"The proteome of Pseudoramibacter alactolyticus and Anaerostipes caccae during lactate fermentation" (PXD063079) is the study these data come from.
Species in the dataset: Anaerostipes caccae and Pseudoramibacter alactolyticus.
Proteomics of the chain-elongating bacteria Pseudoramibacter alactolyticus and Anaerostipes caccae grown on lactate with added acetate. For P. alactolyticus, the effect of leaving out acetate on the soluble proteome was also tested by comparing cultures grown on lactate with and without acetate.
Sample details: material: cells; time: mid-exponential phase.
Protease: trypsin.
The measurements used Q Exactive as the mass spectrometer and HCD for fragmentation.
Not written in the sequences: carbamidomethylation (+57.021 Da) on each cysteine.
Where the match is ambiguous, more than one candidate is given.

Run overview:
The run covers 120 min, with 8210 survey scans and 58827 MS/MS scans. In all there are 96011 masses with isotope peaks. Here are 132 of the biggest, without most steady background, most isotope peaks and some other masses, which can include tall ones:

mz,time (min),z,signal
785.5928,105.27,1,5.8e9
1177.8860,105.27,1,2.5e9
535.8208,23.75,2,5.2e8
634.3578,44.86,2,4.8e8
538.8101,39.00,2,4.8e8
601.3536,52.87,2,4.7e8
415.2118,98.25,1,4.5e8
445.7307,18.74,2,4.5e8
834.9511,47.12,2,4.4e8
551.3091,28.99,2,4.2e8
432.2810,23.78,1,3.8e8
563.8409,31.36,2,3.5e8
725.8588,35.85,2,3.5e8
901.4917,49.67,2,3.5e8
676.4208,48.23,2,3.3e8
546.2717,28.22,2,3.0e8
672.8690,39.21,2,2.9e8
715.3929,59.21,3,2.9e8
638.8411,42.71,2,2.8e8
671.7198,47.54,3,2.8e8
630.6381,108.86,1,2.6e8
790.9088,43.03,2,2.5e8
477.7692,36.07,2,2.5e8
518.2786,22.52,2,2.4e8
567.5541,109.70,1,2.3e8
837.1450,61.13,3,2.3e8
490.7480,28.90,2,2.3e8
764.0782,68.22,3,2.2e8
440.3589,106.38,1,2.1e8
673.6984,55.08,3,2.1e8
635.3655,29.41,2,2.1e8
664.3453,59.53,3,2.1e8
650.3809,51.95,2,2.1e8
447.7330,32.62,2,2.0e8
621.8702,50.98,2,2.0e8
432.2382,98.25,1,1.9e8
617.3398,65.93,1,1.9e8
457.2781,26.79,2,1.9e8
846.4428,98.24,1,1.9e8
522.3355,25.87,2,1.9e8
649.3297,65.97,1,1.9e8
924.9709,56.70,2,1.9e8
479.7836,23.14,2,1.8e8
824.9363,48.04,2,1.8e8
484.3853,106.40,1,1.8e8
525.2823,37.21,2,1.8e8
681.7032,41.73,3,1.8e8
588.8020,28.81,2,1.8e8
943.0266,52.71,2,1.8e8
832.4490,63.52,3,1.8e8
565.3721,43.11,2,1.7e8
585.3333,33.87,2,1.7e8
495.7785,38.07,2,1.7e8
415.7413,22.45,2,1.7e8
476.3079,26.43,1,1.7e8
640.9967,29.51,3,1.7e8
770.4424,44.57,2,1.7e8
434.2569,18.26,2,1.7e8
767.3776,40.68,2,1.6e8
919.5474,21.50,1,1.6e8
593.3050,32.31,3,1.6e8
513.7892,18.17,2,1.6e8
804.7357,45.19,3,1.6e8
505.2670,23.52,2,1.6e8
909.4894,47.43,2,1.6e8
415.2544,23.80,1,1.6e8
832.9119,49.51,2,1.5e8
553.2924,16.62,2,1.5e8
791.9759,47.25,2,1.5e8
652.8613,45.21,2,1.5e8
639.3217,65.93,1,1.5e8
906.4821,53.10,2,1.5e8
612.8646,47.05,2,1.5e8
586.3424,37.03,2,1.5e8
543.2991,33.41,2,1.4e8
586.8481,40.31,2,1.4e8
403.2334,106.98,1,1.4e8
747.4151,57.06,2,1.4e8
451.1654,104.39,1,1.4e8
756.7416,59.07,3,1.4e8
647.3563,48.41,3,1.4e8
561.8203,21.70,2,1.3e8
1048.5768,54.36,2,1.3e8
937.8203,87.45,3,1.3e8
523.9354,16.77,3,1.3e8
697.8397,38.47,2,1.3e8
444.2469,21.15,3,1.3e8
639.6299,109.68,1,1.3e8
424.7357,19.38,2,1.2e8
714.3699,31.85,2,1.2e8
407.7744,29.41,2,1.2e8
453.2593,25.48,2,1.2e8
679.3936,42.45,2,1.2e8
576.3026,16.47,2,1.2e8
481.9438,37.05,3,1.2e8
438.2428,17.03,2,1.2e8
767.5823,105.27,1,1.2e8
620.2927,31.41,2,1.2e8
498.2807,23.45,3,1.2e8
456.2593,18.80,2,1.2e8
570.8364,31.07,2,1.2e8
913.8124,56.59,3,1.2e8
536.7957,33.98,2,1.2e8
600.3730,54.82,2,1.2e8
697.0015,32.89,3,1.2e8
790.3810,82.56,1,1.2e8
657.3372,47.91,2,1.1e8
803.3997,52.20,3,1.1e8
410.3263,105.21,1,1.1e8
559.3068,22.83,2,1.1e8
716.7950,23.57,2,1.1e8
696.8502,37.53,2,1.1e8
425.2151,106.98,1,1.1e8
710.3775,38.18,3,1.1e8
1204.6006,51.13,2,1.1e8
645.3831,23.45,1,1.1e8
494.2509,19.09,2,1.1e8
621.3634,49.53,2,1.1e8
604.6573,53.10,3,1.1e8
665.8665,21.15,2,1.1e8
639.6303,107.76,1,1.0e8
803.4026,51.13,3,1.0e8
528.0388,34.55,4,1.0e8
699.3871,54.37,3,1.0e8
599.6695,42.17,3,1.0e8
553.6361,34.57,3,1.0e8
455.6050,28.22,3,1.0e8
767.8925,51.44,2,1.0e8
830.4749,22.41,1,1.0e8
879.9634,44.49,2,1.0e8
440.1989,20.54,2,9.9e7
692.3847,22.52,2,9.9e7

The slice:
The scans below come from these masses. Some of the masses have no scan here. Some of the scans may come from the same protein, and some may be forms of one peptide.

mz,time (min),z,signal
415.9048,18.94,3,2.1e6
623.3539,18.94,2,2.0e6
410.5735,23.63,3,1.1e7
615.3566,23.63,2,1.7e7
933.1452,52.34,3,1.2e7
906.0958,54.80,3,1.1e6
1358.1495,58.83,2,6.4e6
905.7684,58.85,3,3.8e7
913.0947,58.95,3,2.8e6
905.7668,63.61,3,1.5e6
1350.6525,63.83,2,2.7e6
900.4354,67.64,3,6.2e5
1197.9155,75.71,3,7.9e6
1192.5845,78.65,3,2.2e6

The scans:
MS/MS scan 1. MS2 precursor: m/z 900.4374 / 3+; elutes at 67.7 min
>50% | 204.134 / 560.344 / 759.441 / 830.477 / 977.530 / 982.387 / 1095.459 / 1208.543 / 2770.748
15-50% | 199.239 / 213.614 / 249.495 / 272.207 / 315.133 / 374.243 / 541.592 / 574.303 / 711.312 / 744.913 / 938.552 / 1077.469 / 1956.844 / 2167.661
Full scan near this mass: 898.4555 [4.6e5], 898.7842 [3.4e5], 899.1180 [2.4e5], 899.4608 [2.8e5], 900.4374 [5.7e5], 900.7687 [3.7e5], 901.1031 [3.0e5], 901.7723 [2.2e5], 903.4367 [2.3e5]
Possible peptides:
- TGMSIDDFDLIEANEAFAAQSVAVGK, good
Protein: Acetyl-CoA acetyltransferase (ANACAC_00256, B0M9N4, Anaerostipes caccae)
Interpreted peaks: y(2)+ 204.134, y(4)+ 374.243, y(6)+ 560.344, y(8)+ 759.441, y(9)+ 830.477, y(10)+ 977.530, b(9)+ 982.387, b(10)+ 1095.459, b(11)+ 1208.543, b(10)-H2O+ 1077.469, internal EAN 315.133

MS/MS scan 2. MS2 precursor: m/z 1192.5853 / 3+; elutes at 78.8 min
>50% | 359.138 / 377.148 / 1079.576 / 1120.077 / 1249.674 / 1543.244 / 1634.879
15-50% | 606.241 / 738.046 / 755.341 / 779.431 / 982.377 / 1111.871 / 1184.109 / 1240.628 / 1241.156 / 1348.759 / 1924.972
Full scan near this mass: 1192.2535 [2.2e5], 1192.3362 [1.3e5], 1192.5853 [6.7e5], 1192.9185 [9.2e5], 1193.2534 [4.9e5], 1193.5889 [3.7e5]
Possible peptides:
- TGMSIDDFDLIEANEAFAAQSVAVGKDLGFDLSK picked at isotope +1, good
Protein: Acetyl-CoA acetyltransferase (ANACAC_00256, B0M9N4, Anaerostipes caccae)
Interpreted peaks: y(7)+ 779.431, y(10)+ 1079.576, y(12)+ 1249.674, y(13)+ 1348.759, y(16)+ 1634.879, y(23)++ 1184.109, y(24)++ 1240.628, y(29)++ 1543.244, b(4)+ 377.148, b(9)+ 982.377, b(4)-H2O+ 359.138

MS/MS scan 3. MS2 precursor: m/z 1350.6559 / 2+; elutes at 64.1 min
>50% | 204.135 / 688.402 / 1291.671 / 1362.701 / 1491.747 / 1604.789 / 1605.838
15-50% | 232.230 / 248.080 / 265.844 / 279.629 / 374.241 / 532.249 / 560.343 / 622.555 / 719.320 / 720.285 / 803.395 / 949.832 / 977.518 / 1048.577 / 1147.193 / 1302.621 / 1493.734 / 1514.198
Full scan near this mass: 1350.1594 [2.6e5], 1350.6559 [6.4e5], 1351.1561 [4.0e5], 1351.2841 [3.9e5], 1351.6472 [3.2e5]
Possible peptides:
- TGMSIDDFDLIEANEAFAAQSVAVGK picked at isotope +1, good
Protein: Acetyl-CoA acetyltransferase (ANACAC_00256, B0M9N4, Anaerostipes caccae)
Interpreted peaks: y(2)+ 204.135, y(4)+ 374.241, y(6)+ 560.343, y(7)+ 688.402, y(11)+ 1048.577, y(13)+ 1291.671, y(14)+ 1362.701, y(15)+ 1491.747, b(7)+ 720.285

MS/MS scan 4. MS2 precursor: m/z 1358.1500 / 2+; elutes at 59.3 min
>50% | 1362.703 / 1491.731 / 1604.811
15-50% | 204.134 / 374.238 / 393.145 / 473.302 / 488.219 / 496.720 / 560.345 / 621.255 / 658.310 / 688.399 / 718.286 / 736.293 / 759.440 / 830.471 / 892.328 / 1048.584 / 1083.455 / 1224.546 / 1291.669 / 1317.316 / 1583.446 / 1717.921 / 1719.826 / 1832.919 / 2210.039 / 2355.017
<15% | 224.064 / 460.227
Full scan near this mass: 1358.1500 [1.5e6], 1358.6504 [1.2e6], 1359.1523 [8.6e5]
Against scan 1, the neutral mass is about 16.00 Da heavier. Recurring here: scan 1's y(2)+, y(4)+, y(6)+, y(8)+ and y(9)+. Moved by the same mass: that scan's b(11)+ to 1224.546.
Possible peptides:
- TGM[Oxidation]SIDDFDLIEANEAFAAQSVAVGK, firm
Protein: Acetyl-CoA acetyltransferase (ANACAC_00256, B0M9N4, Anaerostipes caccae)
Interpreted peaks: y(2)+ 204.134, y(4)+ 374.238, y(5)+ 473.302, y(6)+ 560.345, y(7)+ 688.399, y(8)+ 759.440, y(9)+ 830.471, y(11)+ 1048.584, y(13)+ 1291.669, y(14)+ 1362.703, y(15)+ 1491.731, y(16)+ 1604.811, y(17)+ 1717.921, y(18)+ 1832.919, y(21)+ 2210.039, b(4)+ 393.145, b(6)+ 621.255, b(7)+ 736.293, b(11)+ 1224.546, b(5)-H2O+ 488.219

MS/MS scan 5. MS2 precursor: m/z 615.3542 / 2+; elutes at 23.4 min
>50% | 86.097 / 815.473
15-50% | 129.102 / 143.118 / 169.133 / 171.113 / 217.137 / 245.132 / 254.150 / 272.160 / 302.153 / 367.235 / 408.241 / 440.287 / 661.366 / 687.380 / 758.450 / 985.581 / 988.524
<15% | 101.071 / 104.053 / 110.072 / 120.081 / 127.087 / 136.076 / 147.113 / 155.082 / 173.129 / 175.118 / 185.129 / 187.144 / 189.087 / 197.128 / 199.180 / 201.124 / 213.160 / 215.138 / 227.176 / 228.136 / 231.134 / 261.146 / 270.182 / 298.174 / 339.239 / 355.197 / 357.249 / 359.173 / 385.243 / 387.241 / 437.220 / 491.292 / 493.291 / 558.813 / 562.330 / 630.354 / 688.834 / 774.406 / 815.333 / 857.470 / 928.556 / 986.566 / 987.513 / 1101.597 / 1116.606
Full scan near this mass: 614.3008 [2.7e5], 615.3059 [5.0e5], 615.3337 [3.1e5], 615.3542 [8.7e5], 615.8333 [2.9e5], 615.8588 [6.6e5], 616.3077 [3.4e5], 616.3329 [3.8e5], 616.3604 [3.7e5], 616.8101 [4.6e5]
Possible peptides:
- IMGIGPVASTRK, firm
Protein: Acetyl-CoA acetyltransferase (ANACAC_00256, B0M9N4, Anaerostipes caccae)
Interpreted peaks: y(1)+ 147.113, y(4)+ 491.292, y(5)+ 562.330, y(7)+ 758.450, y(8)+ 815.473, y(8)++ 408.241, y(9)+ 928.556, y(10)+ 985.581, y(10)++ 493.291, y(11)++ 558.813, b(2)+ 245.132, b(3)+ 302.153, y(1)-H2O+ 129.102, a(2)+ 217.137, internal GP-CO 127.087, internal GI-CO 143.118, internal GP 155.082, internal PV-CO 169.133, internal GI 171.113, internal ST 189.087, internal PV 197.128, internal GIG 228.136, internal GPV 254.150, internal PVAS 355.197, internal MGIG 359.173, internal IGPV 367.235, Imm-L/I 86.097, Imm-M 104.053

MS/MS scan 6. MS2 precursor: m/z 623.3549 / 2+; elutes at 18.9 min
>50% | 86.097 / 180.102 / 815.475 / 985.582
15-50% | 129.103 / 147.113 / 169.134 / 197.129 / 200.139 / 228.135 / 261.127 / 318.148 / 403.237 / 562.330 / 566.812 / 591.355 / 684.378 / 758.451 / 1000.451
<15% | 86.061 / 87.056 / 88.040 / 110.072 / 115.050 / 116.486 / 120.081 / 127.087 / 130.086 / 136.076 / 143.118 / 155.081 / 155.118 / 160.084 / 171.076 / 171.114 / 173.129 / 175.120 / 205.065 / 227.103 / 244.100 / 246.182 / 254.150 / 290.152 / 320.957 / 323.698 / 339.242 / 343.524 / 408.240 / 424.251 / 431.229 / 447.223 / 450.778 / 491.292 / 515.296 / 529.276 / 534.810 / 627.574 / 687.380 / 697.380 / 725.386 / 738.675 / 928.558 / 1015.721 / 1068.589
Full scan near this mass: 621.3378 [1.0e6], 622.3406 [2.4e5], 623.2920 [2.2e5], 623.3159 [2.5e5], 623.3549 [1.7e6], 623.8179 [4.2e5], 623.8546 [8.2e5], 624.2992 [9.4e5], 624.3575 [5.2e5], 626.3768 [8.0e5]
Against scan 5, this peptide measures about 16.00 Da heavier. Recurring here: scan 5's y(1)+, y(4)+, y(5)+, y(7)+, y(8)+, y(8)++, y(9)+ and y(10)+. Shifted by that mass, divided by the ion's charge: scan 5's b(2)+ to 261.127, b(3)+ to 318.148, y(11)++ to 566.812.
Possible peptides:
- IM[Oxidation]GIGPVASTRK, firm
Protein: Acetyl-CoA acetyltransferase (ANACAC_00256, B0M9N4, Anaerostipes caccae)
Interpreted peaks: y(1)+ 147.113, y(4)+ 491.292, y(5)+ 562.330, y(7)+ 758.451, y(8)+ 815.475, y(8)++ 408.240, y(9)+ 928.558, y(10)+ 985.582, y(11)++ 566.812, b(2)+ 261.127, b(3)+ 318.148, b(4)+ 431.229, b(7)+ 684.378, y(1)-H2O+ 129.103, y(1)-NH3+ 130.086, y(11)-CH4SO++ 534.810, b(2)-CH4SO+ 197.129, b(3)-CH4SO+ 254.150, a(3)+ 290.152, a(4)+ 403.237, parent-CH4SO++ 591.355, internal GP-CO 127.087, internal GI-CO 143.118, internal GP 155.081, internal GI 171.114, internal M[Oxidation]G 205.065, internal GIG 228.135, Imm-L/I 86.097

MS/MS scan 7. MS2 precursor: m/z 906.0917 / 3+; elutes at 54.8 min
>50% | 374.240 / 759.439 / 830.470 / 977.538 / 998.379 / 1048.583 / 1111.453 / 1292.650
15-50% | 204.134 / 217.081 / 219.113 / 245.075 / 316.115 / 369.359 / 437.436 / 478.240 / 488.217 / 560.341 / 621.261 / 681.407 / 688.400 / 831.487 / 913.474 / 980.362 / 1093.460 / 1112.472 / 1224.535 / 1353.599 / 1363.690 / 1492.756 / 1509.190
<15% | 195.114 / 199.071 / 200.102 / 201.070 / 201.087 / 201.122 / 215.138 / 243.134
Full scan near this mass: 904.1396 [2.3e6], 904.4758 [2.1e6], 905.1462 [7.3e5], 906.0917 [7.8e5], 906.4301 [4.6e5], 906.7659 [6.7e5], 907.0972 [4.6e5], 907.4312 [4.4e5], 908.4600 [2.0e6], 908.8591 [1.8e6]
Against scan 4, this peptide measures about 0.97 Da heavier. Shared peaks include that scan's b(11)+, y(2)+, y(4)+, y(6)+, y(7)+, y(8)+, y(9)+ and y(11)+. Shifted by that mass: that scan's y(13)+ to 1292.650, y(14)+ to 1363.690.
Possible peptides:
- TGM[Oxidation]SIDDFDLIEAN[Deamidated]EAFAAQSVAVGK, firm
Protein: Acetyl-CoA acetyltransferase (ANACAC_00256, B0M9N4, Anaerostipes caccae)
Interpreted peaks: y(2)+ 204.134, y(4)+ 374.240, y(6)+ 560.341, y(7)+ 688.400, y(8)+ 759.439, y(9)+ 830.470, y(10)+ 977.538, y(11)+ 1048.583, y(13)+ 1292.650, y(14)+ 1363.690, b(6)+ 621.261, b(9)+ 998.379, b(10)+ 1111.453, b(11)+ 1224.535, b(12)+ 1353.599, b(5)-H2O+ 488.217, b(9)-H2O+ 980.362, b(10)-H2O+ 1093.460, internal AQ 200.102, internal EA 201.087, internal SI 201.122, internal IE-CO 215.138, internal N[Deamidated]E-CO 217.081, internal AF 219.113, internal IE 243.134, internal N[Deamidated]E 245.075, internal EAN[Deamidated] 316.115

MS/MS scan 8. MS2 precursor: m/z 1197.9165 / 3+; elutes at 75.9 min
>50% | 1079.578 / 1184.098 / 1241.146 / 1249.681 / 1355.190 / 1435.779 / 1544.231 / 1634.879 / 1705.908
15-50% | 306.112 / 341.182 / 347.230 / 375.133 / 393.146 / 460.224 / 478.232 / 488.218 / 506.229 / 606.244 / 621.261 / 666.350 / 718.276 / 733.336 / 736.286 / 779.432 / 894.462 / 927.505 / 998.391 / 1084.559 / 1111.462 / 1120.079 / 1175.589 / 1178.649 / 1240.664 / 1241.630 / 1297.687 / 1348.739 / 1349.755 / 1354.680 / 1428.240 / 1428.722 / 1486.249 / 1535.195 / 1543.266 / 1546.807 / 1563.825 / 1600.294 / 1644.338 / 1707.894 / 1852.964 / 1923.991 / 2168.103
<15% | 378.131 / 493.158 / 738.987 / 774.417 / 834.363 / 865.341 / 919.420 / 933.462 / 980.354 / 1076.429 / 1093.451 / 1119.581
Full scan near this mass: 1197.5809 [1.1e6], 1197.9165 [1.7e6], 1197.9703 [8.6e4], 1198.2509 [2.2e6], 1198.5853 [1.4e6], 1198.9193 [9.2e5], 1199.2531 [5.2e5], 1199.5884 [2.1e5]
Possible peptides:
- TGM[Oxidation]SIDDFDLIEANEAFAAQSVAVGKDLGFDLSK picked at isotope +1, fair
- TGM[Oxidation]SIDDFDLIEAN[Deamidated]EAFAAQSVAVGKDLGFDLSK, speculative
The extra dalton could be deamidation or an isotope peak.
Protein: Acetyl-CoA acetyltransferase (ANACAC_00256, B0M9N4, Anaerostipes caccae), if the peptide is right
Interpreted peaks, assuming the first: y(3)+ 347.230, y(6)+ 666.350, y(7)+ 779.432, y(8)+ 894.462, y(10)+ 1079.578, y(11)+ 1178.649, y(12)+ 1249.681, y(13)+ 1348.739, y(14)+ 1435.779, y(15)+ 1563.825, y(16)+ 1634.879, y(17)+ 1705.908, y(18)+ 1852.964, y(19)+ 1923.991, y(22)++ 1119.581, y(23)++ 1184.098, y(26)++ 1354.680, y(27)++ 1428.240, y(29)++ 1543.266, b(3)+ 306.112, b(4)+ 393.146, b(5)+ 506.229, b(6)+ 621.261, b(7)+ 736.286, b(9)+ 998.391, b(10)+ 1111.462, y(15)-NH3+ 1546.807, y(23)-NH3++ 1175.589, b(4)-H2O+ 375.133, b(5)-H2O+ 488.218, b(7)-H2O+ 718.276, b(8)-H2O+ 865.341, b(9)-H2O+ 980.354, b(10)-H2O+ 1093.451, a(5)+ 478.232, internal DDF 378.131, internal DDFD 493.158, y(22)++ 13C 1120.079, y(26)++ 13C 1355.190

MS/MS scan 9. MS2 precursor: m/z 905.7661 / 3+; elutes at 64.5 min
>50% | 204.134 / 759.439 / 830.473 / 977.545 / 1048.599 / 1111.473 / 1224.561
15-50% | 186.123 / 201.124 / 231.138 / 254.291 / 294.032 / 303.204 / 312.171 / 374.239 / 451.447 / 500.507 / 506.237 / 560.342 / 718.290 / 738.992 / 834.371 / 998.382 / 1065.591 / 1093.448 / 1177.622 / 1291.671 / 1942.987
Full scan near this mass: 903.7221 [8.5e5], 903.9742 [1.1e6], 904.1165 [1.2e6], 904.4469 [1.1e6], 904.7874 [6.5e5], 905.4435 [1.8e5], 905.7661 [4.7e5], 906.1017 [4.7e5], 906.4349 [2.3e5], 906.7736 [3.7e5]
Same neutral mass as scan 4, in a different charge state, but 5 min later. The peaks in common include scan 4's b(11)+, y(2)+, y(4)+, y(6)+, y(8)+, y(9)+, y(11)+ and y(13)+.
Possible peptides:
- TGM[Oxidation]SIDDFDLIEANEAFAAQSVAVGK, firm
Protein: Acetyl-CoA acetyltransferase (ANACAC_00256, B0M9N4, Anaerostipes caccae)
Interpreted peaks: y(2)+ 204.134, y(3)+ 303.204, y(4)+ 374.239, y(6)+ 560.342, y(8)+ 759.439, y(9)+ 830.473, y(10)+ 977.545, y(11)+ 1048.599, y(12)+ 1177.622, y(13)+ 1291.671, b(5)+ 506.237, b(9)+ 998.382, b(10)+ 1111.473, b(11)+ 1224.561, y(2)-H2O+ 186.123, b(10)-H2O+ 1093.448, internal SI 201.124

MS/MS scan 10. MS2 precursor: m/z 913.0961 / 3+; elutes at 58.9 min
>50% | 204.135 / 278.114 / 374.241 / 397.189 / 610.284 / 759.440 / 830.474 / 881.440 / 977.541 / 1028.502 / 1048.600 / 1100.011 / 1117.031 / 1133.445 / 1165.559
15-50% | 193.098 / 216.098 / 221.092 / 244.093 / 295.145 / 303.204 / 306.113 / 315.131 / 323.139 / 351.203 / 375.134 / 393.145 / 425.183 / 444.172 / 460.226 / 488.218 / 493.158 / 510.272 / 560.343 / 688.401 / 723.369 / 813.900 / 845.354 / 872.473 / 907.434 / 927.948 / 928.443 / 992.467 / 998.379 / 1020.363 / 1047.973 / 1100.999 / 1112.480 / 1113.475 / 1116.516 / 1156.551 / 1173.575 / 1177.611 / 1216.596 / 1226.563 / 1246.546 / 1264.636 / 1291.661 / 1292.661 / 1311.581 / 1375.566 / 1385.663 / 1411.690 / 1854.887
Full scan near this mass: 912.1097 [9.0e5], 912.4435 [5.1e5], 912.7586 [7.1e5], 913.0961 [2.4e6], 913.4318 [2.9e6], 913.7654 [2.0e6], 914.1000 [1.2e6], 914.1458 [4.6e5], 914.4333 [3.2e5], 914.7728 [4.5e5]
Against scan 4, the neutral mass is about 21.98 Da heavier. Recurring here: that scan's b(4)+, y(2)+, y(4)+, y(6)+, y(7)+, y(8)+, y(9)+ and y(13)+. Shifted by that mass: scan 4's y(18)+ to 1854.887.
Possible peptides:
- TGM[Oxidation]SIDDFDLIEANEAFAAQSVAVGK, carrying a sodium ion in place of a proton (+21.982 Da) at an undetermined site, good
Protein: Acetyl-CoA acetyltransferase (ANACAC_00256, B0M9N4, Anaerostipes caccae)
Interpreted peaks: y(2)+ 204.135, y(3)+ 303.204, y(4)+ 374.241, y(6)+ 560.343, y(7)+ 688.401, y(8)+ 759.440, y(9)+ 830.474, y(10)+ 977.541, y(12)+ 1177.611, y(13)+ 1291.661, y(16)++ 813.900, y(18)+ 1854.887, y(18)++ 927.948, y(21)++ 1116.516, y(23)++ 1216.596, b(3)+ 306.113, b(4)+ 393.145, b(9)+ 998.379, b(12)+ 1375.566, b(4)-H2O+ 375.134, b(5)-H2O+ 488.218, b(12)-CH4SO+ 1311.581, a(3)+ 278.114, parent-NH3+++ 907.434, internal ANE 315.131, internal DDFD 493.158, y(18)++ 13C 928.443, y(13)+ 13C 1292.661

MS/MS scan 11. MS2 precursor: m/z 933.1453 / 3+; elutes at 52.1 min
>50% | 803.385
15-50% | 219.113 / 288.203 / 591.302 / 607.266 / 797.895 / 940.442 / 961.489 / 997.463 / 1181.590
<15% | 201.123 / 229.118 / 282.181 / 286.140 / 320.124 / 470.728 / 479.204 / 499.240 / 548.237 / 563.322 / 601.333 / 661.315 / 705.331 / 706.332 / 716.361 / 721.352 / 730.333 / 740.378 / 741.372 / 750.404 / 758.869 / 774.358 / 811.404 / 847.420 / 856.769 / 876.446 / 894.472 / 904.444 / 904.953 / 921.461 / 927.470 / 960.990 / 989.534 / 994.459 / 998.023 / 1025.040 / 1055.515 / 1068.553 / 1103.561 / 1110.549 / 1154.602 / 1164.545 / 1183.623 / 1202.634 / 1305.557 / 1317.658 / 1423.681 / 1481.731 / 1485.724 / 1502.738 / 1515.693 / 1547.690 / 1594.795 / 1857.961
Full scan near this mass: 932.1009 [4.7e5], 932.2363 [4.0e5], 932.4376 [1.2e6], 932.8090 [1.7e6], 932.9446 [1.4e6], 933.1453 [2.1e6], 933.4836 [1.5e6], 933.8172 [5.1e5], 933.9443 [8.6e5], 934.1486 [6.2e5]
Possible peptides:
- DLGFDLSKLNVN[Deamidated]GGAIAIGHPVGASGCR picked at isotope +1, good
Protein: Acetyl-CoA acetyltransferase (ANACAC_00256, B0M9N4, Anaerostipes caccae)
Interpreted peaks: y(4)+ 479.204, y(6)+ 607.266, y(7)+ 706.332, y(8)+ 803.385, y(9)+ 940.442, y(9)++ 470.728, y(10)+ 997.463, y(10)++ 499.240, y(11)+ 1110.549, y(12)+ 1181.590, y(12)++ 591.302, y(16)++ 740.378, y(17)+ 1594.795, y(17)++ 797.895, y(18)++ 847.420, y(19)++ 904.444, y(20)++ 960.990, y(21)++ 1025.040, y(22)++ 1068.553, y(26)+++ 856.769, y(27)+++ 894.472, b(2)+ 229.118, b(3)+ 286.140, b(5)+ 548.237, b(6)+ 661.315, b(8)+ 876.446, b(9)+ 989.534, b(10)+ 1103.561, b(11)+ 1202.634, b(12)+ 1317.658, b(14)++ 716.361, b(15)+ 1502.738, y(12)-NH3+ 1164.545, b(7)-H2O+ 730.333, b(15)-NH3+ 1485.724, a(2)+ 201.123, internal GFD 320.124, y(19)++ 13C 904.953, y(20)++ 13C 961.489

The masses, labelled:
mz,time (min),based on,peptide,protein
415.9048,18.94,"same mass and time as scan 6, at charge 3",IM[Oxidation]GIGPVASTRK,Acetyl-CoA acetyltransferase (B0M9N4)
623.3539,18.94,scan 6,IM[Oxidation]GIGPVASTRK,Acetyl-CoA acetyltransferase (B0M9N4)
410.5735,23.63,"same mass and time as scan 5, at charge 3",IMGIGPVASTRK,Acetyl-CoA acetyltransferase (B0M9N4)
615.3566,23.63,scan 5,IMGIGPVASTRK,Acetyl-CoA acetyltransferase (B0M9N4)
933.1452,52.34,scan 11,DLGFDLSKLNVN[Deamidated]GGAIAIGHPVGASGCR picked at isotope +1,Acetyl-CoA acetyltransferase (B0M9N4)
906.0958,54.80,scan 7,TGM[Oxidation]SIDDFDLIEAN[Deamidated]EAFAAQSVAVGK,Acetyl-CoA acetyltransferase (B0M9N4)
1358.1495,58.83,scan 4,TGM[Oxidation]SIDDFDLIEANEAFAAQSVAVGK,Acetyl-CoA acetyltransferase (B0M9N4)
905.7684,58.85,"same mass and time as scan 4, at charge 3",TGM[Oxidation]SIDDFDLIEANEAFAAQSVAVGK,Acetyl-CoA acetyltransferase (B0M9N4)
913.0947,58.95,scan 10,"TGM[Oxidation]SIDDFDLIEANEAFAAQSVAVGK, carrying a sodium ion in place of a proton (+21.982 Da) at an undetermined site",Acetyl-CoA acetyltransferase (B0M9N4)
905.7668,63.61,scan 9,TGM[Oxidation]SIDDFDLIEANEAFAAQSVAVGK,Acetyl-CoA acetyltransferase (B0M9N4)
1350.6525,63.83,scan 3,TGMSIDDFDLIEANEAFAAQSVAVGK picked at isotope +1,Acetyl-CoA acetyltransferase (B0M9N4)
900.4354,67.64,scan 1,TGMSIDDFDLIEANEAFAAQSVAVGK,Acetyl-CoA acetyltransferase (B0M9N4)
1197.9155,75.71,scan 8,TGM[Oxidation]SIDDFDLIEANEAFAAQSVAVGKDLGFDLSK picked at isotope +1 (uncertain),"Acetyl-CoA acetyltransferase (B0M9N4), if the peptide is right"
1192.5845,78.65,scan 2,TGMSIDDFDLIEANEAFAAQSVAVGKDLGFDLSK picked at isotope +1,Acetyl-CoA acetyltransferase (B0M9N4)

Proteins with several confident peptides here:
- Scans 1, 2, 3, 4, 5, 6, 7, 9, 10 and 11: 4 peptides of Acetyl-CoA acetyltransferase (ANACAC_00256, B0M9N4, Anaerostipes caccae). These scans cover residues 288-299 and 304-357 of its 393 residues. Scan 8 may belong here too.